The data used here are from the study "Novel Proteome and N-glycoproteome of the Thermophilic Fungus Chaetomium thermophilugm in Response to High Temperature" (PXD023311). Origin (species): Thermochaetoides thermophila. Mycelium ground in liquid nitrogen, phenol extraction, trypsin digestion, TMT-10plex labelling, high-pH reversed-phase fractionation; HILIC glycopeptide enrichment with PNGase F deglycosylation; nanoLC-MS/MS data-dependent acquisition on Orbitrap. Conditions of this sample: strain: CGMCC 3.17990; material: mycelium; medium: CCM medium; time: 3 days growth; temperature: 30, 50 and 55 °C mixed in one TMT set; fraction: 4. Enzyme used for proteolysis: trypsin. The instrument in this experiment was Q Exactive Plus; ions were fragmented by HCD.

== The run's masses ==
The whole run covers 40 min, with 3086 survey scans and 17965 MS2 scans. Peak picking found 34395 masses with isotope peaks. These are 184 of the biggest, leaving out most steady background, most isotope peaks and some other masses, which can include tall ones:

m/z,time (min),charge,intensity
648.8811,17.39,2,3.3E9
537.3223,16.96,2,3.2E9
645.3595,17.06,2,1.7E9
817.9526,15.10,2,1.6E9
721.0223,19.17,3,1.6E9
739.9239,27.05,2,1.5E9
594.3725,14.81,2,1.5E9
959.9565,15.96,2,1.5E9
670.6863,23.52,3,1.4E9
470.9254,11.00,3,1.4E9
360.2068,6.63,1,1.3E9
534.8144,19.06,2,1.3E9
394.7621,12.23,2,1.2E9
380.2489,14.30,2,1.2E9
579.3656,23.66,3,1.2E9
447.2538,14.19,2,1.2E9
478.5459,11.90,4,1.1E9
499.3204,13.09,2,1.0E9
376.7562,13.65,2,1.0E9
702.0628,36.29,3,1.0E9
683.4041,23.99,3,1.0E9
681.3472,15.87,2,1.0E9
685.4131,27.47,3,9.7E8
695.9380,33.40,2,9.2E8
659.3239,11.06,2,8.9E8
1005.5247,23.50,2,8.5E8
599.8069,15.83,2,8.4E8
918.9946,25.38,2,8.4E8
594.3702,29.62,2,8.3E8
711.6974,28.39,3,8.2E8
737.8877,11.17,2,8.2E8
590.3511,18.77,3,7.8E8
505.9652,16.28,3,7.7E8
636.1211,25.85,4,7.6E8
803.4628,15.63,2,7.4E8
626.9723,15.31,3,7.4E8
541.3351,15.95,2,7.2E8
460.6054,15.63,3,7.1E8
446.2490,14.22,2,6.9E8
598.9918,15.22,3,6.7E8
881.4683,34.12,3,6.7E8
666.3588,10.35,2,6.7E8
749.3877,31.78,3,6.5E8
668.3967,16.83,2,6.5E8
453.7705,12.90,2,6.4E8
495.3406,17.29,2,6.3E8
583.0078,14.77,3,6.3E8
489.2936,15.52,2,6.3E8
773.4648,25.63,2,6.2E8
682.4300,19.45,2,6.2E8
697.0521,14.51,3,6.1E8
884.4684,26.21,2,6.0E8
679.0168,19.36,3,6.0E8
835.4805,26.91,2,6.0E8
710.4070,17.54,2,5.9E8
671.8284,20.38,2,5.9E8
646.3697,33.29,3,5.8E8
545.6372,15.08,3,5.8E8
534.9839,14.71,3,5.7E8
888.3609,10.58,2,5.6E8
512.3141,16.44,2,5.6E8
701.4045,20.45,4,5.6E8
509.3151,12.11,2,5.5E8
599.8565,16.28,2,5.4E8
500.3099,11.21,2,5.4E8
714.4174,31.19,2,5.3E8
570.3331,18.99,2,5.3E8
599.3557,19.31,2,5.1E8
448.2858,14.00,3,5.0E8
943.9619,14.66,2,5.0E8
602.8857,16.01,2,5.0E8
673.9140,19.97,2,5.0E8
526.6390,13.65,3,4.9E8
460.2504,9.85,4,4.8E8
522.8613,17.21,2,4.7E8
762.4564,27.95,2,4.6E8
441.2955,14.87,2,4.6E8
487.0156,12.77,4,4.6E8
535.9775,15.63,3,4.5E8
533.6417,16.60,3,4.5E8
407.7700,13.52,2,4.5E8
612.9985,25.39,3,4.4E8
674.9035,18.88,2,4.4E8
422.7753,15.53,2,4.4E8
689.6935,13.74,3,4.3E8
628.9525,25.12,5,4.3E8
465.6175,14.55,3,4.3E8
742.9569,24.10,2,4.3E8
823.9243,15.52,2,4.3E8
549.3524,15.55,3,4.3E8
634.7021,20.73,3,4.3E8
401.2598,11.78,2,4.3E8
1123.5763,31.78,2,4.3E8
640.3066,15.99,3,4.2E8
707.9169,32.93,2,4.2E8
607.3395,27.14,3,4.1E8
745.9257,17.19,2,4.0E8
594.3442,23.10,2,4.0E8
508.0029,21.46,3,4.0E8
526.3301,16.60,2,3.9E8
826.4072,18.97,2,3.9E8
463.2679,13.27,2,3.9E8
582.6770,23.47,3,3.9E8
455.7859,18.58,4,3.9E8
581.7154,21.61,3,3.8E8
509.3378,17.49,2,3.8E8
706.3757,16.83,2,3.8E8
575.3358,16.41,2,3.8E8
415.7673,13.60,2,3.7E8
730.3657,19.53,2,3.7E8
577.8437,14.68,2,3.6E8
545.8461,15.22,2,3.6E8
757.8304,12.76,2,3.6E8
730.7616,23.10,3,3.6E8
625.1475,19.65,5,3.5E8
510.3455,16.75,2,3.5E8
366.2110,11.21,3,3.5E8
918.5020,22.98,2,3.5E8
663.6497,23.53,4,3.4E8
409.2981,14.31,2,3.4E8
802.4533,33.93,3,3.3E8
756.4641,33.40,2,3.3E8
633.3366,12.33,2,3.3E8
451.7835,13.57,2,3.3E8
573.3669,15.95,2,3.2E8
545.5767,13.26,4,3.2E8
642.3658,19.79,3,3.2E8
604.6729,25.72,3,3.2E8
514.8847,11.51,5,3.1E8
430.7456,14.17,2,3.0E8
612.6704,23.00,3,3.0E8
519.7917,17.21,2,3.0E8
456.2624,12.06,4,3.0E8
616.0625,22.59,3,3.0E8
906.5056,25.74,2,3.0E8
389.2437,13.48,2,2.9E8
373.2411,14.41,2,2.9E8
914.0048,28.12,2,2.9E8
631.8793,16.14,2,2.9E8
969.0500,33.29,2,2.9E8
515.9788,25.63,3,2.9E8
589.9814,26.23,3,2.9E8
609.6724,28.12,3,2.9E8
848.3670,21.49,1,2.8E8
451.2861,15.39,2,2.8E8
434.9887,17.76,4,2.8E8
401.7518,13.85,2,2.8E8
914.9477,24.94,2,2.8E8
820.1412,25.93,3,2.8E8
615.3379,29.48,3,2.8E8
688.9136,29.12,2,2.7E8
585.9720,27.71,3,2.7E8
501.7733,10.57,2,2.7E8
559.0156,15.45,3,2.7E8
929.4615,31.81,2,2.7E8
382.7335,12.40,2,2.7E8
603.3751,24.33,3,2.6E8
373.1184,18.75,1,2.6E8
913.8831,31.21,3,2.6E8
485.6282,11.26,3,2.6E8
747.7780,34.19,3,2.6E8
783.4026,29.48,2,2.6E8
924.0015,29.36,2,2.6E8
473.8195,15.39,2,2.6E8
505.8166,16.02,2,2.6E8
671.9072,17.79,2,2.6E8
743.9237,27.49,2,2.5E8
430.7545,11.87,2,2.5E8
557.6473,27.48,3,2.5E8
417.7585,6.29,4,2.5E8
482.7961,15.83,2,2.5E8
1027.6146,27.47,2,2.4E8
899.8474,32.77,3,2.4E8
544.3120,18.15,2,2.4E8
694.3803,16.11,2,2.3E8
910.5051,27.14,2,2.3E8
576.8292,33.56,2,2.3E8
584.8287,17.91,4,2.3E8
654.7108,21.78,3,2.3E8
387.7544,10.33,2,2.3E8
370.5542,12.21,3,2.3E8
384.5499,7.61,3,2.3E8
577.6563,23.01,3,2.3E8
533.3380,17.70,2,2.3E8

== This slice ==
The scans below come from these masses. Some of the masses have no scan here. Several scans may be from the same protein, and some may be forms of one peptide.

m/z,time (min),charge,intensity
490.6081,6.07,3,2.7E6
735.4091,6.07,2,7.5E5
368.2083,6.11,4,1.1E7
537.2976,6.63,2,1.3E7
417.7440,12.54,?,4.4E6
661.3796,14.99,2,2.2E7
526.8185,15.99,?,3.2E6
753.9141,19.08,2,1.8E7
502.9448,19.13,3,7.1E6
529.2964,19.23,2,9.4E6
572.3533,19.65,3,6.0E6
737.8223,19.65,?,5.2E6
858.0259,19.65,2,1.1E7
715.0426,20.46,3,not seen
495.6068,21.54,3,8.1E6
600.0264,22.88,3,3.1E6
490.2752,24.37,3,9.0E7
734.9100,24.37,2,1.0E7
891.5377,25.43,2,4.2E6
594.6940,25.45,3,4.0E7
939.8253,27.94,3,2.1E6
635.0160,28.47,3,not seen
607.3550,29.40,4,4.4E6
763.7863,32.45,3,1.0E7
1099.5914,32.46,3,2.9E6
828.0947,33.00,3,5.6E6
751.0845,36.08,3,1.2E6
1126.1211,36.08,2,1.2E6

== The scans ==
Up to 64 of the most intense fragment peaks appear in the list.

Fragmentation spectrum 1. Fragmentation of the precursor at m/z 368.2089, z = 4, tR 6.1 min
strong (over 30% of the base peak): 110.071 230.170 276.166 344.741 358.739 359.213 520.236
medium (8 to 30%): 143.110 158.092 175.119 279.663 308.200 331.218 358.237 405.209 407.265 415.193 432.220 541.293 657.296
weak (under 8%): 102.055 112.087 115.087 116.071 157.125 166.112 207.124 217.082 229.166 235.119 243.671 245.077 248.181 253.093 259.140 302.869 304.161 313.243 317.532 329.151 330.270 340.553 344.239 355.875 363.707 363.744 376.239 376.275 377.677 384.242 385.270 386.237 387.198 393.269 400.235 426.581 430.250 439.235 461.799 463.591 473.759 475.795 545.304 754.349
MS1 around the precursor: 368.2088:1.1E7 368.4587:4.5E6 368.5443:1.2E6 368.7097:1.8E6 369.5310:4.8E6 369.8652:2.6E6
Possible peptides:
1. [TMT6plex]-EK[TMT6plex]PHDETR - 0.99
Source protein: Putative poly(A) binding protein (CTHT_0046100, G0S9J4, Chaetomium thermophilum)
Fragment annotation: 175.119 = y1, 276.166 = y2, 405.209 = y3, 520.236 = y4, 657.296 = y5, 329.151 = y5^2+, 754.349 = y6, 377.677 = y6^2+, 359.213 = b1, 358.739 = b2^2+, 407.265 = b3^2+, 475.795 = b4^2+, 317.532 = b4^3+, 355.875 = b5^3+, 158.092 = y1-17, 259.140 = y2-17, 387.198 = y3-18, 331.218 = a1, 363.707 = p-18^4+, 207.124 = internal PH-28, 217.082 = internal DE-28, 235.119 = internal PH, 245.077 = internal DE, 253.093 = internal HD, 102.055 = imm(E), 110.071 = imm(H), 112.087 = imm(R-17), 230.170 = cleaved tag

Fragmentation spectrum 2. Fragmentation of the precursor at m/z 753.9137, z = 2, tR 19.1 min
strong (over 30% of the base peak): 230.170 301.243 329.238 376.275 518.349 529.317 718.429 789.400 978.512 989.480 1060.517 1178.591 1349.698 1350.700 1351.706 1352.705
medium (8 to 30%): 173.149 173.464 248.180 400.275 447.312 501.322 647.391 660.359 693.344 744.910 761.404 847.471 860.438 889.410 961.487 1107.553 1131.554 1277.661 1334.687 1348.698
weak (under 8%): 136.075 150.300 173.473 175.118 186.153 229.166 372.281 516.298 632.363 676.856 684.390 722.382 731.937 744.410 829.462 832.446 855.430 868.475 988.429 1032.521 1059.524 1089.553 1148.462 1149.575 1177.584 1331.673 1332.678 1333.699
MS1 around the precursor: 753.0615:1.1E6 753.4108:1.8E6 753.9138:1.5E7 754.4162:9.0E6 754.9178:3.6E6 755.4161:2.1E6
Possible peptides:
1. [TMT6plex]-VAEMEAEAAK[TMT6plex] - 0.99
Source protein: Putative poly(A) binding protein (CTHT_0046100, G0S9J4, Chaetomium thermophilum)
Fragment annotation: 376.275 = y1, 447.312 = y2, 518.349 = y3, 647.391 = y4, 718.429 = y5, 847.471 = y6, 978.512 = y7, 1107.553 = y8, 1178.591 = y9, 329.238 = b1, 400.275 = b2, 529.317 = b3, 660.359 = b4, 789.400 = b5, 860.438 = b6, 989.480 = b7, 1060.517 = b8, 1131.554 = b9, 829.462 = y6-18, 961.487 = y7-17, 1089.553 = y8-18, 301.243 = a1, 372.281 = a2, 501.322 = a3, 632.363 = a4, 761.404 = a5, 832.446 = a6, 1032.521 = a8, 744.910 = p-18^2+, 230.170 = cleaved tag

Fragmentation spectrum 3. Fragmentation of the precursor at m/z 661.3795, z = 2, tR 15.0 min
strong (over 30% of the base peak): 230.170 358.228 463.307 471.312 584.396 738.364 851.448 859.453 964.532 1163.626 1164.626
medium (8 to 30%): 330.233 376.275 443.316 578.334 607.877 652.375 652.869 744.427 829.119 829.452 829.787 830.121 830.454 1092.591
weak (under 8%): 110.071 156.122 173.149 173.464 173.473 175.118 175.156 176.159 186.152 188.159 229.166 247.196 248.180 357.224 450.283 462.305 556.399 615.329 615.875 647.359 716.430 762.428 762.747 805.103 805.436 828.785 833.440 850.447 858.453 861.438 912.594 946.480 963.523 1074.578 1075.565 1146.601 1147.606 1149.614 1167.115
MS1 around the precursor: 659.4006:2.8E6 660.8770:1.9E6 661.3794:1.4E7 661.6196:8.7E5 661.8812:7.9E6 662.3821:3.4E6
Possible peptides:
1. [TMT6plex]-QIIC[Carbamidomethyl]DSK[TMT6plex] - 0.99
Source protein: DM2 domain-containing protein (CTHT_0000310, G0RXT4, Chaetomium thermophilum)
Fragment annotation: 376.275 = y1, 463.307 = y2, 578.334 = y3, 738.364 = y4, 851.448 = y5, 964.532 = y6, 358.228 = b1, 471.312 = b2, 584.396 = b3, 744.427 = b4, 859.453 = b5, 946.480 = b6, 833.440 = y5-18, 330.233 = a1, 443.316 = a2, 556.399 = a3, 716.430 = a4, 652.375 = p-18^2+, 652.869 = p-17^2+, 230.170 = cleaved tag

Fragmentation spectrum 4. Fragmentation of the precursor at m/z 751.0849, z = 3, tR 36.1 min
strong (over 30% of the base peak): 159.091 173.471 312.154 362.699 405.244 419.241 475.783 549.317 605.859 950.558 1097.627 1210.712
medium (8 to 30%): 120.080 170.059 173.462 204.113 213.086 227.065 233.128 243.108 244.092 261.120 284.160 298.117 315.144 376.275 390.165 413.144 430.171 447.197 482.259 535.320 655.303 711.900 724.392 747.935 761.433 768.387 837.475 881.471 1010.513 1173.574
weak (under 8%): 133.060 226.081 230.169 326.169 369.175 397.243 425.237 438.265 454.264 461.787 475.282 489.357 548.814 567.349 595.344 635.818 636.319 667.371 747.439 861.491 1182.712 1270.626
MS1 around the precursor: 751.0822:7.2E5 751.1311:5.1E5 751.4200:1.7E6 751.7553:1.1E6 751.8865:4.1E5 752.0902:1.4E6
Possible peptides:
1. [TMT6plex]-AHTGAGILFLPDVIGIWQN - 0.99
Source protein: Putative cytoplasm protein (CTHT_0039900, G0S8P8, Chaetomium thermophilum)
Fragment annotation: 133.060 = y1, 261.120 = y2, 447.197 = y3, 438.265 = b2, 667.371 = b5, 724.392 = b6, 362.699 = b6^2+, 837.475 = b7, 419.241 = b7^2+, 950.558 = b8, 475.783 = b8^2+, 1097.627 = b9, 549.317 = b9^2+, 1210.712 = b10, 605.859 = b10^2+, 711.900 = b12^2+, 761.433 = b13^2+, 243.108 = y2-18, 244.092 = y2-17, 430.171 = y3-17, 1182.712 = a10, 213.086 = internal PD, 312.154 = internal PDV, 315.144 = internal WQ, 326.169 = internal LPD, 425.237 = internal LPDV, 482.259 = internal PDVIG, 595.344 = internal PDVIGI, 120.080 = imm(F), 159.091 = imm(W), 230.169 = cleaved tag

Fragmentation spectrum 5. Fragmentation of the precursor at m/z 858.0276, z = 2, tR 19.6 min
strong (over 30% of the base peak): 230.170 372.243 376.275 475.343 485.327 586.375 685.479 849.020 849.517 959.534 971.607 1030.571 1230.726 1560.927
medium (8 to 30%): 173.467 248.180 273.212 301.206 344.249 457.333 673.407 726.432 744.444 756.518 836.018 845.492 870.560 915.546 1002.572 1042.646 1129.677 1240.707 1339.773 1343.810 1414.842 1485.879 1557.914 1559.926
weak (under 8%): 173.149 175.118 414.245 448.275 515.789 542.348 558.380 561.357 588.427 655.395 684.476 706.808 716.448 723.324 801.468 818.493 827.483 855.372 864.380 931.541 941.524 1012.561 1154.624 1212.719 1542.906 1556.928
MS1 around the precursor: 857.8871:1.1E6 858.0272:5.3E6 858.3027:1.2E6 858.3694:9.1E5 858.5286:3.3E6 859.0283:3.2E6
Possible peptides:
1. [TMT6plex]-AALTSATNAPIVK[TMT6plex] - 0.99
Source protein: U4/U6 snRNA-associated-splicing factor PRP24 (CTHT_0047040, G0S9S9, Chaetomium thermophilum)
Fragment annotation: 376.275 = y1, 475.343 = y2, 588.427 = y3, 685.479 = y4, 756.518 = y5, 870.560 = y6, 971.607 = y7, 1042.646 = y8, 1129.677 = y9, 1230.726 = y10, 1343.810 = y11, 1414.842 = y12, 301.206 = b1, 372.243 = b2, 485.327 = b3, 586.375 = b4, 673.407 = b5, 744.444 = b6, 845.492 = b7, 959.534 = b8, 1030.571 = b9, 1240.707 = b11, 1339.773 = b12, 1212.719 = y10-18, 655.395 = b5-18, 726.432 = b6-18, 827.483 = b7-18, 941.524 = b8-18, 1012.561 = b9-18, 273.212 = a1, 344.249 = a2, 457.333 = a3, 558.380 = a4, 716.448 = a6, 931.541 = a8, 1002.572 = a9, 849.020 = p-18^2+, 849.517 = p-17^2+, 230.170 = cleaved tag

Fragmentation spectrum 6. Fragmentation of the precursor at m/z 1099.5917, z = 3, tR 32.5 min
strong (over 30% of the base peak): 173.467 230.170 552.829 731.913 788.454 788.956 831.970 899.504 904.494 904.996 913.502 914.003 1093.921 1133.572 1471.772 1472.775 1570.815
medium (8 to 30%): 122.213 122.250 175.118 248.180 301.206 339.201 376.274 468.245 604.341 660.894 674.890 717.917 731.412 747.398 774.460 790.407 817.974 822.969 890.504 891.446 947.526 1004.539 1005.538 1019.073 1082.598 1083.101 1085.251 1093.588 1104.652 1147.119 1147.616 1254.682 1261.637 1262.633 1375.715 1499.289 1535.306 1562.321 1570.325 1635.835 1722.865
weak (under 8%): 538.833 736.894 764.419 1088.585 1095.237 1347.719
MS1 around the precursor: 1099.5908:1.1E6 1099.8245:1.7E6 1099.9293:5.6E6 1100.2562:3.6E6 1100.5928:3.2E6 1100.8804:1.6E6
Possible peptides:
1. [TMT6plex]-AGGGFQK[TMT6plex]PFNLSYPLQELTGETQLSR - 0.99
Source protein: DM2 domain-containing protein (CTHT_0000310, G0RXT4, Chaetomium thermophilum)
Fragment annotation: 175.118 = y1, 604.341 = y5, 790.407 = y7, 891.446 = y8, 1004.539 = y9, 1133.572 = y10, 1261.637 = y11, 1471.772 = y13, 301.206 = b1, 747.398 = b6, 1104.652 = b7, 552.829 = b7^2+, 674.890 = b9^2+, 731.913 = b10^2+, 788.454 = b11^2+, 831.970 = b12^2+, 913.502 = b13^2+, 1082.598 = b16^2+, 1147.119 = b17^2+, 822.969 = b12-18^2+, 904.494 = b13-18^2+, 904.996 = b13-17^2+, 1093.588 = p-18^3+, 1093.921 = p-17^3+, 339.201 = internal PLQ, 468.245 = internal PLQE, 230.170 = cleaved tag, 788.956 = b11^2+ 13C, 914.003 = b13^2+ 13C, 1005.538 = y9 13C, 1083.101 = b16^2+ 13C, 1147.616 = b17^2+ 13C, 1262.633 = y11 13C, 1472.775 = y13 13C

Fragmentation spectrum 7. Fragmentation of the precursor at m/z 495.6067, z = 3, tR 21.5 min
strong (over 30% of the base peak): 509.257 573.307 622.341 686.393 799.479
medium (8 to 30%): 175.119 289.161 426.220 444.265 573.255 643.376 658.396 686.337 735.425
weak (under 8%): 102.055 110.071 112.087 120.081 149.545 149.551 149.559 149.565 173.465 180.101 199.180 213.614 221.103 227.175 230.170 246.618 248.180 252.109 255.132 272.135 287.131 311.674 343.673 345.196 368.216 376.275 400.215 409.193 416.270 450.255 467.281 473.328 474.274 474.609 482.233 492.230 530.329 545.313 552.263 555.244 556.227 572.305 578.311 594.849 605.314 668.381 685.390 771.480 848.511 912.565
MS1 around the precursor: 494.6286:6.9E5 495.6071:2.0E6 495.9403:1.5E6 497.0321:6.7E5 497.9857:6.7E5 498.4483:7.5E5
Possible peptides:
1. [TMT6plex]-DVELLLM[Oxidation]HNR - 0.99
Source protein: 60S ribosomal protein L32-like protein (CTHT_0027000, G0S6V4, Chaetomium thermophilum)
Fragment annotation: 175.119 = y1, 289.161 = y2, 426.220 = y3, 213.614 = y3^2+, 573.255 = y4, 287.131 = y4^2+, 686.337 = y5, 343.673 = y5^2+, 400.215 = y6^2+, 345.196 = b1, 444.265 = b2, 573.307 = b3, 686.393 = b4, 799.479 = b5, 912.565 = b6, 272.135 = y2-17, 409.193 = y3-17, 509.257 = y4-64, 555.244 = y4-18, 556.227 = y4-17, 255.132 = y4-64^2+, 622.341 = y5-64, 311.674 = y5-64^2+, 735.425 = y6-64, 368.216 = y6-64^2+, 848.511 = y7-64, 668.381 = b4-18, 416.270 = a2, 545.313 = a3, 658.396 = a4, 771.480 = a5, 474.274 = p-64^3+, 199.180 = internal LL-28, 227.175 = internal LL, 252.109 = internal HN, 102.055 = imm(E), 110.071 = imm(H), 112.087 = imm(R-17), 230.170 = cleaved tag, 474.609 = p-64^3+ 13C

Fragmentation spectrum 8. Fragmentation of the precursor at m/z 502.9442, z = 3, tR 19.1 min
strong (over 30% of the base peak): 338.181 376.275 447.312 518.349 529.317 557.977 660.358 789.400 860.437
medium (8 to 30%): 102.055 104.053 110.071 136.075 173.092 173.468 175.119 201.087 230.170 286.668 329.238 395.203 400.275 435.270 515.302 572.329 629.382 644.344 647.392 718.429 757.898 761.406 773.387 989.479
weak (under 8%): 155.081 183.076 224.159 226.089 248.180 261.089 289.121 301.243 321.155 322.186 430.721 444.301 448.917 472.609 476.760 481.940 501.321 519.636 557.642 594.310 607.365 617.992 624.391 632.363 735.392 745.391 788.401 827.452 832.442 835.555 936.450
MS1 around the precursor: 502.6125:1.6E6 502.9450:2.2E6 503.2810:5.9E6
The same neutral mass as scan 2, in a different charge state and at about the same time. Shared peaks include scan 2's b5, b6, b7, y1, y2, y3, y4 and y5.
Possible peptides:
1. [TMT6plex]-VAEMEAEAAK[TMT6plex] - 0.99
Source protein: Putative poly(A) binding protein (CTHT_0046100, G0S9J4, Chaetomium thermophilum)
Fragment annotation: 376.275 = y1, 447.312 = y2, 224.159 = y2^2+, 518.349 = y3, 647.392 = y4, 718.429 = y5, 329.238 = b1, 400.275 = b2, 529.317 = b3, 660.358 = b4, 789.400 = b5, 860.437 = b6, 989.479 = b7, 629.382 = y4-18, 301.243 = a1, 501.321 = a3, 632.363 = a4, 761.406 = a5, 832.442 = a6, 173.092 = internal AE-28, 183.076 = internal AE-18, 201.087 = internal AE, 261.089 = internal EM, 102.055 = imm(E), 104.053 = imm(M), 230.170 = cleaved tag
Probable second peptide in the scan: [TMT6plex]-VGEEEYHIFR, 3+, precursor 503.26. Ions: 175.119 = y1, 322.186 = y2, 435.270 = y3, 515.302 = b3, 572.329 = y4, 644.344 = b4, 735.392 = y5, 773.387 = b5, 936.450 = b6

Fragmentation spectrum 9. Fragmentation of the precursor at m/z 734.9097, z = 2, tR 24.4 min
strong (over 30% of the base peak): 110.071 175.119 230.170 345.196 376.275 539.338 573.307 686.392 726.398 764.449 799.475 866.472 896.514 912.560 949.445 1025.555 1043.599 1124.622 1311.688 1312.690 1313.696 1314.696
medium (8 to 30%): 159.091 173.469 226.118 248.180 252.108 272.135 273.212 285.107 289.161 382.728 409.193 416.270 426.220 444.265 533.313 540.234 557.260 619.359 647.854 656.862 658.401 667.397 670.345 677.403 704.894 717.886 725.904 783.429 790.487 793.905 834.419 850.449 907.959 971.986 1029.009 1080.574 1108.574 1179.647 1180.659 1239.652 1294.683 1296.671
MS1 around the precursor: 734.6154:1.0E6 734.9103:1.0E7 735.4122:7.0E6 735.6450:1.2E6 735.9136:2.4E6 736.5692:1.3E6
Against scan 7, the neutral mass is about 15.99 Da lighter. The peaks in common include scan 7's b2, b3, b4, b5, b6, y1, y2 and y3. Shifted by that mass: that scan's y4 to 557.260, y5 to 670.345.
Possible peptides:
1. [TMT6plex]-DVELLLMHNR - 0.99
Source protein: 60S ribosomal protein L32-like protein (CTHT_0027000, G0S6V4, Chaetomium thermophilum)
Fragment annotation: 175.119 = y1, 289.161 = y2, 426.220 = y3, 557.260 = y4, 670.345 = y5, 783.429 = y6, 896.514 = y7, 1025.555 = y8, 1124.622 = y9, 345.196 = b1, 444.265 = b2, 573.307 = b3, 686.392 = b4, 799.475 = b5, 912.560 = b6, 1043.599 = b7, 1180.659 = b8, 647.854 = b9^2+, 272.135 = y2-17, 409.193 = y3-17, 540.234 = y4-17, 416.270 = a2, 658.401 = a4, 725.904 = p-18^2+, 726.398 = p-17^2+, 252.108 = internal HN, 110.071 = imm(H), 230.170 = cleaved tag

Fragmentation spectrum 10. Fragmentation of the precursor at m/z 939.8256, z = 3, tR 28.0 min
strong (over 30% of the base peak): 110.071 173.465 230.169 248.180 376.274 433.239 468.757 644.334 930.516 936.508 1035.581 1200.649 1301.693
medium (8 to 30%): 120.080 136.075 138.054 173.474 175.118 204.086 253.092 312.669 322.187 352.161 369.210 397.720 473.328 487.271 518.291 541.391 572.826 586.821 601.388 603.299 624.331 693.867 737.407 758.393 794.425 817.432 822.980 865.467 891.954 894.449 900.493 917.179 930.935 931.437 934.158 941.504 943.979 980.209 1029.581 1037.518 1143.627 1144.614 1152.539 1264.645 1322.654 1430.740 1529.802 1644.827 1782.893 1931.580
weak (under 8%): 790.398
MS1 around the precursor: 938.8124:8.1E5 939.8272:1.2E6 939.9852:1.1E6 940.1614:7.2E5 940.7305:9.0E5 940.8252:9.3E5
Possible peptides:
1. [TMT6plex]-AADHLGAAVHDVETGNVLTLNWGAR via the M+1 peak - 0.99
Source protein: Uncharacterized protein (CTHT_0065700, G0SGB2, Chaetomium thermophilum)
Fragment annotation: 175.118 = y1, 603.299 = y5, 817.432 = y7, 930.516 = y8, 1029.581 = y9, 1143.627 = y10, 1200.649 = y11, 1301.693 = y12, 1430.740 = y13, 1529.802 = y14, 1644.827 = y15, 487.271 = b3, 624.331 = b4, 312.669 = b4^2+, 737.407 = b5, 369.210 = b5^2+, 794.425 = b6, 397.720 = b6^2+, 865.467 = b7, 433.239 = b7^2+, 936.508 = b8, 468.757 = b8^2+, 1035.581 = b9, 518.291 = b9^2+, 586.821 = b10^2+, 644.334 = b11^2+, 693.867 = b12^2+, 758.393 = b13^2+, 894.449 = b16^2+, 943.979 = b17^2+, 253.092 = internal DH, 352.161 = internal VHD, 110.071 = imm(H), 230.169 = cleaved tag

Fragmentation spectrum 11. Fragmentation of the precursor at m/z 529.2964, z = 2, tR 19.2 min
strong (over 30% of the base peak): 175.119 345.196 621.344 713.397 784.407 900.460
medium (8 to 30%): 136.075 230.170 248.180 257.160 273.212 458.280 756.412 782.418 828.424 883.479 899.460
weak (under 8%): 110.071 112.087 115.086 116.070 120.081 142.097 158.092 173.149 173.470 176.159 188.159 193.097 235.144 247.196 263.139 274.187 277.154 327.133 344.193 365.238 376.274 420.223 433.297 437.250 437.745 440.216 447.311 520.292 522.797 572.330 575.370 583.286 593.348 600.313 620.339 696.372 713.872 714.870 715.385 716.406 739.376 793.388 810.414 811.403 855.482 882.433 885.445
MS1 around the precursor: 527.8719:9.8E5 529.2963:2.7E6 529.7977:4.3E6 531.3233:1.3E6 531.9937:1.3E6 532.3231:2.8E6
Possible peptides: not identified

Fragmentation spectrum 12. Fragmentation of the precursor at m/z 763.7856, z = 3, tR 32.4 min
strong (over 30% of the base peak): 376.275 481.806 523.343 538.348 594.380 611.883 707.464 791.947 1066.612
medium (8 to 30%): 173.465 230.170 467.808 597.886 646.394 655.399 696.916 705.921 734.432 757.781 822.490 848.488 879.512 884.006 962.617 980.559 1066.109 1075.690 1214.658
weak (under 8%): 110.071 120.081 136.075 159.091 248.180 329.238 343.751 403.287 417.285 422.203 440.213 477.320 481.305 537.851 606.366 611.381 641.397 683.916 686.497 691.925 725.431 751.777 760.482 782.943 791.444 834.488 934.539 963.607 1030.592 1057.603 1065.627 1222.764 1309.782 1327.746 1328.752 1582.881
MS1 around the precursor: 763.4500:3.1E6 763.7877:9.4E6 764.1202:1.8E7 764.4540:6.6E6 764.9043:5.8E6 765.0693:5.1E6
Possible peptides:
1. [TMT6plex]-VK[TMT6plex]FELFSTGDLAFK[TMT6plex] - 0.99
Source protein: nitric oxide dioxygenase (CTHT_0058780, G0SCY1, Chaetomium thermophilum)
Fragment annotation: 376.275 = y1, 523.343 = y2, 594.380 = y3, 707.464 = y4, 822.490 = y5, 879.512 = y6, 980.559 = y7, 1214.658 = y9, 1327.746 = y10, 329.238 = b1, 686.497 = b2, 343.751 = b2^2+, 417.285 = b3^2+, 481.806 = b4^2+, 1075.690 = b5, 538.348 = b5^2+, 1222.764 = b6, 611.883 = b6^2+, 1309.782 = b7, 655.399 = b7^2+, 705.921 = b8^2+, 734.432 = b9^2+, 1582.881 = b10, 791.947 = b10^2+, 848.488 = b11^2+, 884.006 = b12^2+, 646.394 = b7-18^2+, 696.916 = b8-18^2+, 725.431 = b9-18^2+, 782.943 = b10-18^2+, 757.781 = p-18^3+, 120.081 = imm(F), 230.170 = cleaved tag, 1328.752 = y10 13C

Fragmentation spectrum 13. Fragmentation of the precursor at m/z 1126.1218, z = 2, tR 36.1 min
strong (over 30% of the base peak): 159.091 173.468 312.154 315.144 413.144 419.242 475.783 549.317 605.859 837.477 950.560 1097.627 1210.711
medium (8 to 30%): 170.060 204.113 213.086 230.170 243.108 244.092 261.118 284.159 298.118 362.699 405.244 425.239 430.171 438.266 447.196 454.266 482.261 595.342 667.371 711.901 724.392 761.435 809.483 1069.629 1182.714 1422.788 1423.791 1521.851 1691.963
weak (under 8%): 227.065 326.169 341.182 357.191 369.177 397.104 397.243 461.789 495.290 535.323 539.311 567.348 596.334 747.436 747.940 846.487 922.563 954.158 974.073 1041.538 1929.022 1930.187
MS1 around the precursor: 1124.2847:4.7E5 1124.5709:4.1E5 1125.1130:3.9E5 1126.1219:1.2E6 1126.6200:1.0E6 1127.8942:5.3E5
Same neutral mass as scan 4, in a different charge state and at about the same time. The peaks in common include that scan's b9, b9^2+, b10, b10^2+, b12^2+, b13^2+, y2 and y3.
Possible peptides:
1. [TMT6plex]-AHTGAGILFLPDVIGIWQN - 0.99
Source protein: Putative cytoplasm protein (CTHT_0039900, G0S8P8, Chaetomium thermophilum)
Fragment annotation: 261.118 = y2, 447.196 = y3, 1041.538 = y9, 438.266 = b2, 539.311 = b3, 596.334 = b4, 667.371 = b5, 724.392 = b6, 837.477 = b7, 950.560 = b8, 1097.627 = b9, 549.317 = b9^2+, 1210.711 = b10, 605.859 = b10^2+, 1422.788 = b12, 711.901 = b12^2+, 1521.851 = b13, 761.435 = b13^2+, 1691.963 = b15, 846.487 = b15^2+, 243.108 = y2-18, 244.092 = y2-17, 430.171 = y3-17, 809.483 = a7, 922.563 = a8, 1069.629 = a9, 1182.714 = a10, 213.086 = internal PD, 312.154 = internal PDV, 315.144 = internal WQ, 326.169 = internal LPD, 357.191 = internal GIW, 425.239 = internal LPDV, 482.261 = internal PDVIG, 595.342 = internal PDVIGI, 159.091 = imm(W), 230.170 = cleaved tag, 1423.791 = b12 13C

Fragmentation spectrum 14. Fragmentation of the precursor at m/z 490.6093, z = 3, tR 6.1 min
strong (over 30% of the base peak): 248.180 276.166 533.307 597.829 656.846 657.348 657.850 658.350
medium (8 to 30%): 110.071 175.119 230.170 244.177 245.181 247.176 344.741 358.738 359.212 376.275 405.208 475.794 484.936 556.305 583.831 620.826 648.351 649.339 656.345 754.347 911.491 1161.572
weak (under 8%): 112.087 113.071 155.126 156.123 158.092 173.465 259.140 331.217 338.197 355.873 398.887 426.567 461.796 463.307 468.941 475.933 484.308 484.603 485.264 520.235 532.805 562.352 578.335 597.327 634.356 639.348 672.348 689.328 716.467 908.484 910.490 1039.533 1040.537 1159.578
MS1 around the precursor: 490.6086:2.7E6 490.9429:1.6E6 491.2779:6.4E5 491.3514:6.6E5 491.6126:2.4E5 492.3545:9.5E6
Same neutral mass as scan 1, in a different charge state and at about the same time. Recurring here: scan 1's b1, b2^2+, b4^2+, y1, y2, y3, y4 and y6.
Possible peptides:
1. [TMT6plex]-EK[TMT6plex]PHDETR - 0.99
Source protein: Putative poly(A) binding protein (CTHT_0046100, G0S9J4, Chaetomium thermophilum)
Fragment annotation: 175.119 = y1, 276.166 = y2, 405.208 = y3, 520.235 = y4, 754.347 = y6, 556.305 = y7^2+, 359.212 = b1, 716.467 = b2, 358.738 = b2^2+, 475.794 = b4^2+, 533.307 = b5^2+, 597.829 = b6^2+, 648.351 = b7^2+, 158.092 = y1-17, 259.140 = y2-17, 639.348 = b7-18^2+, 331.217 = a1, 484.603 = p-18^3+, 484.936 = p-17^3+, 110.071 = imm(H), 112.087 = imm(R-17), 230.170 = cleaved tag

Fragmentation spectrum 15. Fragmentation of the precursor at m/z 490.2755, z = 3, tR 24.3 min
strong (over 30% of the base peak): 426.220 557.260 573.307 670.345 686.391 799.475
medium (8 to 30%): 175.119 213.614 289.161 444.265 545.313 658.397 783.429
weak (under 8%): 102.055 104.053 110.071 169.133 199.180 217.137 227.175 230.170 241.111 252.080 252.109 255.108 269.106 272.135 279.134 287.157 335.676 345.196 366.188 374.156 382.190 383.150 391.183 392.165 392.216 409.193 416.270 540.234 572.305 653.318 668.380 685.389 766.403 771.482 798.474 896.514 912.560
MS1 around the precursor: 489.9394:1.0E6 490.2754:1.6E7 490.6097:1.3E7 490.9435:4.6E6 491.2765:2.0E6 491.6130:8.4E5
The same neutral mass as scan 9, at another charge and at about the same time. Recurring here: that scan's b6, y1, y2, y3, y4, y5, y6 and y7.
Possible peptides:
1. [TMT6plex]-DVELLLMHNR - 0.99
Source protein: 60S ribosomal protein L32-like protein (CTHT_0027000, G0S6V4, Chaetomium thermophilum)
Fragment annotation: 175.119 = y1, 289.161 = y2, 426.220 = y3, 213.614 = y3^2+, 557.260 = y4, 279.134 = y4^2+, 670.345 = y5, 335.676 = y5^2+, 783.429 = y6, 392.216 = y6^2+, 896.514 = y7, 345.196 = b1, 444.265 = b2, 573.307 = b3, 686.391 = b4, 799.475 = b5, 912.560 = b6, 272.135 = y2-17, 409.193 = y3-17, 540.234 = y4-17, 653.318 = y5-17, 766.403 = y6-17, 668.380 = b4-18, 416.270 = a2, 545.313 = a3, 658.397 = a4, 771.482 = a5, 199.180 = internal LL-28, 227.175 = internal LL, 241.111 = internal MH-28, 252.109 = internal HN, 269.106 = internal MH, 382.190 = internal LMH, 383.150 = internal MHN, 102.055 = imm(E), 104.053 = imm(M), 110.071 = imm(H), 230.170 = cleaved tag

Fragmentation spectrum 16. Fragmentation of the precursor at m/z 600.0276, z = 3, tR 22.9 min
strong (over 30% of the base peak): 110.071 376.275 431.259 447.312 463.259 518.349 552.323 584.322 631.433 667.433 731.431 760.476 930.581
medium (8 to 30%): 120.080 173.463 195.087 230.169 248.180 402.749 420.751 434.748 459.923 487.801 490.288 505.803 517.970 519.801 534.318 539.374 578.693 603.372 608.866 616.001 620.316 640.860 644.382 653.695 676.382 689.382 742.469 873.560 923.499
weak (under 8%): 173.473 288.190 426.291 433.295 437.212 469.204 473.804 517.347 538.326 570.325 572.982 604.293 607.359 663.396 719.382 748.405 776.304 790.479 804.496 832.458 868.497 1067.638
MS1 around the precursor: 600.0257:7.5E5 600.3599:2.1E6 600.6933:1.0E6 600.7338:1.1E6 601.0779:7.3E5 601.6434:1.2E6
Possible peptides:
1. [TMT6plex]-M[Oxidation]LIQHGLELAAK[TMT6plex] - 0.99
Source protein: N-acetyltransferase domain-containing protein (CTHT_0010460, G0S0L7, Chaetomium thermophilum)
Fragment annotation: 376.275 = y1, 447.312 = y2, 518.349 = y3, 631.433 = y4, 760.476 = y5, 873.560 = y6, 930.581 = y7, 1067.638 = y8, 534.318 = y8^2+, 490.288 = b2, 603.372 = b3, 731.431 = b4, 868.497 = b5, 434.748 = b5^2+, 463.259 = b6^2+, 519.801 = b7^2+, 584.322 = b8^2+, 640.860 = b9^2+, 676.382 = b10^2+, 742.469 = y5-18, 426.291 = b2-64, 539.374 = b3-64, 667.433 = b4-64, 804.496 = b5-64, 578.693 = p-64^3+, 195.087 = internal HG, 437.212 = internal HGLE, 110.071 = imm(H), 230.169 = cleaved tag

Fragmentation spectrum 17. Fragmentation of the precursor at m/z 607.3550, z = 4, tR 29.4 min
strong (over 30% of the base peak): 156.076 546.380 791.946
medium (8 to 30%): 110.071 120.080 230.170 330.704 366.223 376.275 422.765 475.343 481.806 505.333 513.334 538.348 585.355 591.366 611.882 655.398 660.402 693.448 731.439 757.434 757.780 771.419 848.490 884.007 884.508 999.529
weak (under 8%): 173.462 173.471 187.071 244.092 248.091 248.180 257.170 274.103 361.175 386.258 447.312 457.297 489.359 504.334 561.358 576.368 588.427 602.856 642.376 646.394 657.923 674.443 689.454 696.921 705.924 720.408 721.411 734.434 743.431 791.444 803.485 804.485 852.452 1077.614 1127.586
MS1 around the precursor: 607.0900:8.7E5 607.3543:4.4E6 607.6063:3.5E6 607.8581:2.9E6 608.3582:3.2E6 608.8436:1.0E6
Relative to scan 12, the neutral mass is about 137.06 Da heavier. Recurring here: scan 12's b5^2+, b6^2+, b7^2+, b8^2+, b9^2+, b10^2+, b11^2+ and b12^2+. Shifted by that mass: that scan's y1 to 513.334 (y2 here), y2 to 660.402 (y3 here), y3 to 731.439 (y4 here).
Possible peptides:
1. [TMT6plex]-VK[TMT6plex]FELFSTGDLAFK[TMT6plex]H - 0.99
Source protein: nitric oxide dioxygenase (CTHT_0058780, G0SCY1, Chaetomium thermophilum)
Fragment annotation: 156.076 = y1, 513.334 = y2, 257.170 = y2^2+, 660.402 = y3, 330.704 = y3^2+, 731.439 = y4, 366.223 = y4^2+, 422.765 = y5^2+, 481.806 = b4^2+, 538.348 = b5^2+, 611.882 = b6^2+, 655.398 = b7^2+, 705.924 = b8^2+, 734.434 = b9^2+, 791.946 = b10^2+, 848.490 = b11^2+, 884.007 = b12^2+, 757.780 = b14^3+, 646.394 = b7-18^2+, 696.921 = b8-18^2+, 602.856 = p-18^4+, 274.103 = internal TGD, 505.333 = internal K[TMT6plex]F, 576.368 = internal AFK[TMT6plex], 689.454 = internal LAFK[TMT6plex], 110.071 = imm(H), 120.080 = imm(F), 230.170 = cleaved tag
Probable second peptide in the scan: [TMT6plex]-NIQGELDQFGLK[TMT6plex], 3+, precursor 607.35. Ions: 376.275 = y1, 457.297 = b2, 489.359 = y2, 546.380 = y3, 585.355 = b3, 642.376 = b4, 693.448 = y4, 771.419 = b5, 884.508 = b6, 999.529 = b7, 1127.586 = b8

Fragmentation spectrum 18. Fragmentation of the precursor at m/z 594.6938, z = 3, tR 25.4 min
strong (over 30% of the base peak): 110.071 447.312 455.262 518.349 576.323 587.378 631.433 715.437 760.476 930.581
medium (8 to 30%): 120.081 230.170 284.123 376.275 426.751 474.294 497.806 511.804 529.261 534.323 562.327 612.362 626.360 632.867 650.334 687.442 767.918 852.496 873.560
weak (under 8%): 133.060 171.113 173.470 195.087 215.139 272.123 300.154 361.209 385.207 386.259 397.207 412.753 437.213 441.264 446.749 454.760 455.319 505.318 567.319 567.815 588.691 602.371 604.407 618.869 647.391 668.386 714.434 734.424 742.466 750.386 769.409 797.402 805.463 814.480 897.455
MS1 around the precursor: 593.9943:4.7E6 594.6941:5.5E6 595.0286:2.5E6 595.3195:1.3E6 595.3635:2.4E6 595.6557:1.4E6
Relative to scan 16, this peptide measures about 16.00 Da lighter. The peaks in common include that scan's y1, y2, y3, y4, y5, y6, y7 and y8^2+. Shifted by that mass, divided by the ion's charge: scan 16's b2 to 474.294, b3 to 587.378, b4 to 715.437, b5 to 852.496, b5^2+ to 426.751.
Possible peptides:
1. [TMT6plex]-MLIQHGLELAAK[TMT6plex] - 0.99
Source protein: N-acetyltransferase domain-containing protein (CTHT_0010460, G0S0L7, Chaetomium thermophilum)
Fragment annotation: 376.275 = y1, 447.312 = y2, 518.349 = y3, 631.433 = y4, 760.476 = y5, 873.560 = y6, 930.581 = y7, 534.323 = y8^2+, 361.209 = b1, 474.294 = b2, 587.378 = b3, 715.437 = b4, 852.496 = b5, 426.751 = b5^2+, 455.262 = b6^2+, 511.804 = b7^2+, 576.323 = b8^2+, 632.867 = b9^2+, 668.386 = b10^2+, 742.466 = y5-18, 446.749 = b6-17^2+, 567.319 = b8-18^2+, 567.815 = b8-17^2+, 687.442 = a4, 588.691 = p-18^3+, 171.113 = internal GL, 195.087 = internal HG, 300.154 = internal GLE, 385.207 = internal ELAA, 437.213 = internal HGLE, 110.071 = imm(H), 230.170 = cleaved tag

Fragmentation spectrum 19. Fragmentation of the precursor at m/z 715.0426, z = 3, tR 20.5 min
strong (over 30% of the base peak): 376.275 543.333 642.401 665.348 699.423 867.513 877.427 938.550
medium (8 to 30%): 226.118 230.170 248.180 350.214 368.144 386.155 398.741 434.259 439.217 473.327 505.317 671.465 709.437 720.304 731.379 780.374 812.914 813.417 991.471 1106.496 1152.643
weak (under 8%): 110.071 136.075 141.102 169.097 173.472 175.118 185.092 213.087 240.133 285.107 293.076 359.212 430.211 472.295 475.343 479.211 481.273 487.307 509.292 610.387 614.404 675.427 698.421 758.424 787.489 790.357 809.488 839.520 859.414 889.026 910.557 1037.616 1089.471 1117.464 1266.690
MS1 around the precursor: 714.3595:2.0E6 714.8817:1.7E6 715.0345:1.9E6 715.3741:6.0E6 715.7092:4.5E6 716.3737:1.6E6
Possible peptides:
1. [TMT6plex]-ELAVGPAAVDNPDC[Carbamidomethyl]EK[TMT6plex] - 0.99
Source protein: Carboxypeptidase (CTHT_0063260, G0SEC5, Chaetomium thermophilum)
Fragment annotation: 376.275 = y1, 505.317 = y2, 665.348 = y3, 780.374 = y4, 877.427 = y5, 439.217 = y5^2+, 991.471 = y6, 1106.496 = y7, 359.212 = b1, 472.295 = b2, 543.333 = b3, 642.401 = b4, 699.423 = b5, 867.513 = b7, 938.550 = b8, 1037.616 = b9, 1152.643 = b10, 1266.690 = b11, 487.307 = y2-18, 859.414 = y5-18, 430.211 = y5-18^2+, 1089.471 = y7-17, 614.404 = a4, 839.520 = a7, 910.557 = a8, 141.102 = internal PA-28, 169.097 = internal PA, 185.092 = internal PD-28, 213.087 = internal PD, 226.118 = internal GPA, 240.133 = internal PAA, 230.170 = cleaved tag

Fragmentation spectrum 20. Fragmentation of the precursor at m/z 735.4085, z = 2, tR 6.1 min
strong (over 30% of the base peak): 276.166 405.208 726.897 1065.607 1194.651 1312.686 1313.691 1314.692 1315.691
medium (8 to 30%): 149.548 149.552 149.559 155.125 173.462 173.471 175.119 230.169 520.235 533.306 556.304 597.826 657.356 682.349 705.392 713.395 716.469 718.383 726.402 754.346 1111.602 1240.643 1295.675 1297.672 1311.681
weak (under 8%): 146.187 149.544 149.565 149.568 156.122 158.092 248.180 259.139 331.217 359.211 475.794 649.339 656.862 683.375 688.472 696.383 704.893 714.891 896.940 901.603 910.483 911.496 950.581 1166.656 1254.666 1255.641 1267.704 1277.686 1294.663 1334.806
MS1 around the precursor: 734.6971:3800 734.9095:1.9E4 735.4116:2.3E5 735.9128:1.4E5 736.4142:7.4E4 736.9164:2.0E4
The same neutral mass as scan 14, at another charge and at about the same time. Recurring here: that scan's b5^2+, b6^2+, y1, y2, y3, y4, y6 and y7^2+.
Possible peptides:
1. [TMT6plex]-EK[TMT6plex]PHDETR - 0.99
Source protein: Putative poly(A) binding protein (CTHT_0046100, G0S9J4, Chaetomium thermophilum)
Fragment annotation: 175.119 = y1, 276.166 = y2, 405.208 = y3, 520.235 = y4, 754.346 = y6, 1111.602 = y7, 556.304 = y7^2+, 359.211 = b1, 716.469 = b2, 950.581 = b4, 475.794 = b4^2+, 1065.607 = b5, 533.306 = b5^2+, 1194.651 = b6, 597.826 = b6^2+, 158.092 = y1-17, 259.139 = y2-17, 1277.686 = b7-18, 331.217 = a1, 688.472 = a2, 1166.656 = a6, 726.402 = p-18^2+, 726.897 = p-17^2+, 230.169 = cleaved tag

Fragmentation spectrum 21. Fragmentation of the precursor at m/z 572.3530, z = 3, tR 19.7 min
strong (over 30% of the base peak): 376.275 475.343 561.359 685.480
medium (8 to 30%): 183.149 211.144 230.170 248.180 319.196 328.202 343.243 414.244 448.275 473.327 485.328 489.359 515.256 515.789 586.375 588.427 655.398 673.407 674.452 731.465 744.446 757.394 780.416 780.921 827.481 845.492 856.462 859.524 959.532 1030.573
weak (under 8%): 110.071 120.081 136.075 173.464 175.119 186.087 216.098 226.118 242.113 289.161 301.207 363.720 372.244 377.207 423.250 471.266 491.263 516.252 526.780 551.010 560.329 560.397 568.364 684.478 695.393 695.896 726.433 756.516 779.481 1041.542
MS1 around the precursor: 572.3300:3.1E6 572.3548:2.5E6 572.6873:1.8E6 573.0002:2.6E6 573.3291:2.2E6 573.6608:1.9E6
The same neutral mass as scan 5, at another charge and at about the same time. The peaks in common include scan 5's b7, b8, b9, y1, y2, y3, y4 and y5.
Possible peptides:
1. [TMT6plex]-AALTSATNAPIVK[TMT6plex] - 0.99
Source protein: U4/U6 snRNA-associated-splicing factor PRP24 (CTHT_0047040, G0S9S9, Chaetomium thermophilum)
Fragment annotation: 376.275 = y1, 475.343 = y2, 588.427 = y3, 685.480 = y4, 343.243 = y4^2+, 756.516 = y5, 301.207 = b1, 372.244 = b2, 485.328 = b3, 586.375 = b4, 673.407 = b5, 744.446 = b6, 845.492 = b7, 959.532 = b8, 1030.573 = b9, 568.364 = b4-18, 655.398 = b5-18, 726.433 = b6-18, 827.481 = b7-18, 183.149 = internal PI-28, 186.087 = internal NA, 211.144 = internal PI, 216.098 = internal TN, 230.170 = cleaved tag

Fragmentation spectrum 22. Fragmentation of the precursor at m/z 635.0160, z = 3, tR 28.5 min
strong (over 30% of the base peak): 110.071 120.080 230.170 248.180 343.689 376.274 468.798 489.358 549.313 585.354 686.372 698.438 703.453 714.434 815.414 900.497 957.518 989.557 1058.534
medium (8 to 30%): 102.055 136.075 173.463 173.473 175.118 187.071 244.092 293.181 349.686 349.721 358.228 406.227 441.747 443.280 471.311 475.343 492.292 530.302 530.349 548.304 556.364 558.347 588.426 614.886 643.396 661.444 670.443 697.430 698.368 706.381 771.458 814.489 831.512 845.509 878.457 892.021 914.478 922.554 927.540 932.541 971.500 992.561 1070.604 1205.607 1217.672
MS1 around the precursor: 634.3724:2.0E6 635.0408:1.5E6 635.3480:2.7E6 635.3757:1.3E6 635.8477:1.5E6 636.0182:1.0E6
Possible peptides:
1. [TMT6plex]-QINLFSGVEHGFAVR - 0.99
Source protein: Putative cytoplasm protein (CTHT_0039900, G0S8P8, Chaetomium thermophilum)
Fragment annotation: 175.118 = y1, 492.292 = y4, 549.313 = y5, 686.372 = y6, 343.689 = y6^2+, 815.414 = y7, 914.478 = y8, 971.500 = y9, 1058.534 = y10, 1205.607 = y11, 358.228 = b1, 471.311 = b2, 585.354 = b3, 698.438 = b4, 845.509 = b5, 932.541 = b6, 989.557 = b7, 1217.672 = b9, 706.381 = b11^2+, 670.443 = a4, 102.055 = imm(E), 110.071 = imm(H), 120.080 = imm(F), 230.170 = cleaved tag

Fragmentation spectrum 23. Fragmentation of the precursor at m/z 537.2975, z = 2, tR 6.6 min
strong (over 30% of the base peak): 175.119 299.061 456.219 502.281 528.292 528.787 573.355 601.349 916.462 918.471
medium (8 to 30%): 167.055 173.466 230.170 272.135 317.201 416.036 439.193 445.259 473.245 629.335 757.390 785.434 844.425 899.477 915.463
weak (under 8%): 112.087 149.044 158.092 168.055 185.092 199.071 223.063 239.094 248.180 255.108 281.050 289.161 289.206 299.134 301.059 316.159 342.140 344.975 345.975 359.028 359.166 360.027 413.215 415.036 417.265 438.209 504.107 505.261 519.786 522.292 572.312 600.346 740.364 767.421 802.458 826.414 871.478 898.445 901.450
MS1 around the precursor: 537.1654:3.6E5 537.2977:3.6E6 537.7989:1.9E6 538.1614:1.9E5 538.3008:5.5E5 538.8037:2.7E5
Possible peptides:
1. [TMT6plex]-SQGVPSNR - 0.99
Source protein: nitric oxide dioxygenase (CTHT_0058780, G0SCY1, Chaetomium thermophilum)
Fragment annotation: 175.119 = y1, 289.161 = y2, 473.245 = y4, 572.312 = y5, 629.335 = y6, 757.390 = y7, 317.201 = b1, 445.259 = b2, 502.281 = b3, 601.349 = b4, 785.434 = b6, 899.477 = b7, 158.092 = y1-17, 272.135 = y2-17, 359.166 = y3-17, 456.219 = y4-17, 740.364 = y7-17, 767.421 = b6-18, 289.206 = a1, 417.265 = a2, 573.355 = a4, 871.478 = a7, 528.292 = p-18^2+, 528.787 = p-17^2+, 185.092 = internal PS, 299.134 = internal PSN, 112.087 = imm(R-17), 230.170 = cleaved tag

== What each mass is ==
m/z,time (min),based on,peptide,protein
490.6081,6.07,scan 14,[TMT6plex]-EK[TMT6plex]PHDETR,Putative poly(A) binding protein (G0S9J4)
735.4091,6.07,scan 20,[TMT6plex]-EK[TMT6plex]PHDETR,Putative poly(A) binding protein (G0S9J4)
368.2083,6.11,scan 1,[TMT6plex]-EK[TMT6plex]PHDETR,Putative poly(A) binding protein (G0S9J4)
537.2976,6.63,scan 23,[TMT6plex]-SQGVPSNR,nitric oxide dioxygenase (G0SCY1)
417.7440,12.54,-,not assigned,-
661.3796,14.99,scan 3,[TMT6plex]-QIIC[Carbamidomethyl]DSK[TMT6plex],DM2 domain-containing protein (G0RXT4)
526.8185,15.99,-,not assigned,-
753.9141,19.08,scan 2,[TMT6plex]-VAEMEAEAAK[TMT6plex],Putative poly(A) binding protein (G0S9J4)
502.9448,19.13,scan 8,[TMT6plex]-VAEMEAEAAK[TMT6plex],Putative poly(A) binding protein (G0S9J4)
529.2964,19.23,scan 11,not assigned,-
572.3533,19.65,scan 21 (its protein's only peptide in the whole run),[TMT6plex]-AALTSATNAPIVK[TMT6plex],U4/U6 snRNA-associated-splicing factor PRP24 (G0S9S9) (rests on one peptide)
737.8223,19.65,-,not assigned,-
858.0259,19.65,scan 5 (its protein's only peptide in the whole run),[TMT6plex]-AALTSATNAPIVK[TMT6plex],U4/U6 snRNA-associated-splicing factor PRP24 (G0S9S9) (rests on one peptide)
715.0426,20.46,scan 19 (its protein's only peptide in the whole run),[TMT6plex]-ELAVGPAAVDNPDC[Carbamidomethyl]EK[TMT6plex],Carboxypeptidase (G0SEC5) (rests on one peptide)
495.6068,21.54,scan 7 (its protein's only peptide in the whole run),[TMT6plex]-DVELLLM[Oxidation]HNR,60S ribosomal protein L32-like protein (G0S6V4) (rests on one peptide)
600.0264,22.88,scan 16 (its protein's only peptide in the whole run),[TMT6plex]-M[Oxidation]LIQHGLELAAK[TMT6plex],N-acetyltransferase domain-containing protein (G0S0L7) (rests on one peptide)
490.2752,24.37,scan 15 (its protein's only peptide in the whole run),[TMT6plex]-DVELLLMHNR,60S ribosomal protein L32-like protein (G0S6V4) (rests on one peptide)
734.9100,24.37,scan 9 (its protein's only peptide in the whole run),[TMT6plex]-DVELLLMHNR,60S ribosomal protein L32-like protein (G0S6V4) (rests on one peptide)
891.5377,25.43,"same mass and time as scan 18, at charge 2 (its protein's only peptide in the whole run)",[TMT6plex]-MLIQHGLELAAK[TMT6plex],N-acetyltransferase domain-containing protein (G0S0L7) (rests on one peptide)
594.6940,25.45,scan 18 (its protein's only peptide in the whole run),[TMT6plex]-MLIQHGLELAAK[TMT6plex],N-acetyltransferase domain-containing protein (G0S0L7) (rests on one peptide)
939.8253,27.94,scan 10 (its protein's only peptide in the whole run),[TMT6plex]-AADHLGAAVHDVETGNVLTLNWGAR via the M+1 peak,Uncharacterized protein (G0SGB2) (rests on one peptide)
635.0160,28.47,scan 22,[TMT6plex]-QINLFSGVEHGFAVR,Putative cytoplasm protein (G0S8P8)
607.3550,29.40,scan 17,[TMT6plex]-VK[TMT6plex]FELFSTGDLAFK[TMT6plex]H,nitric oxide dioxygenase (G0SCY1)
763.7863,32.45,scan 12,[TMT6plex]-VK[TMT6plex]FELFSTGDLAFK[TMT6plex],nitric oxide dioxygenase (G0SCY1)
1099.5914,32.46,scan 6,[TMT6plex]-AGGGFQK[TMT6plex]PFNLSYPLQELTGETQLSR,DM2 domain-containing protein (G0RXT4)
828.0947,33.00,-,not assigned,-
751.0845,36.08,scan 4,[TMT6plex]-AHTGAGILFLPDVIGIWQN,Putative cytoplasm protein (G0S8P8)
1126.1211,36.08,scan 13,[TMT6plex]-AHTGAGILFLPDVIGIWQN,Putative cytoplasm protein (G0S8P8)

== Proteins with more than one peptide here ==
- Scans 1, 2, 8, 14 and 20: 2 peptides of Putative poly(A) binding protein (CTHT_0046100, G0S9J4, Chaetomium thermophilum). These scans cover residues 9-16 and 40-49 of its 211 residues.
- Scans 3 and 6: 2 peptides of DM2 domain-containing protein (CTHT_0000310, G0RXT4, Chaetomium thermophilum). These scans cover residues 157-182 and 206-212 of its 240 residues.
- Scans 4, 13 and 22: 2 peptides of Putative cytoplasm protein (CTHT_0039900, G0S8P8, Chaetomium thermophilum). These scans cover residues 42-60 and 210-224 of its 252 residues.
- Scans 12, 17 and 23: 3 peptides of nitric oxide dioxygenase (CTHT_0058780, G0SCY1, Chaetomium thermophilum). These scans cover residues 392-414 of its 414 residues.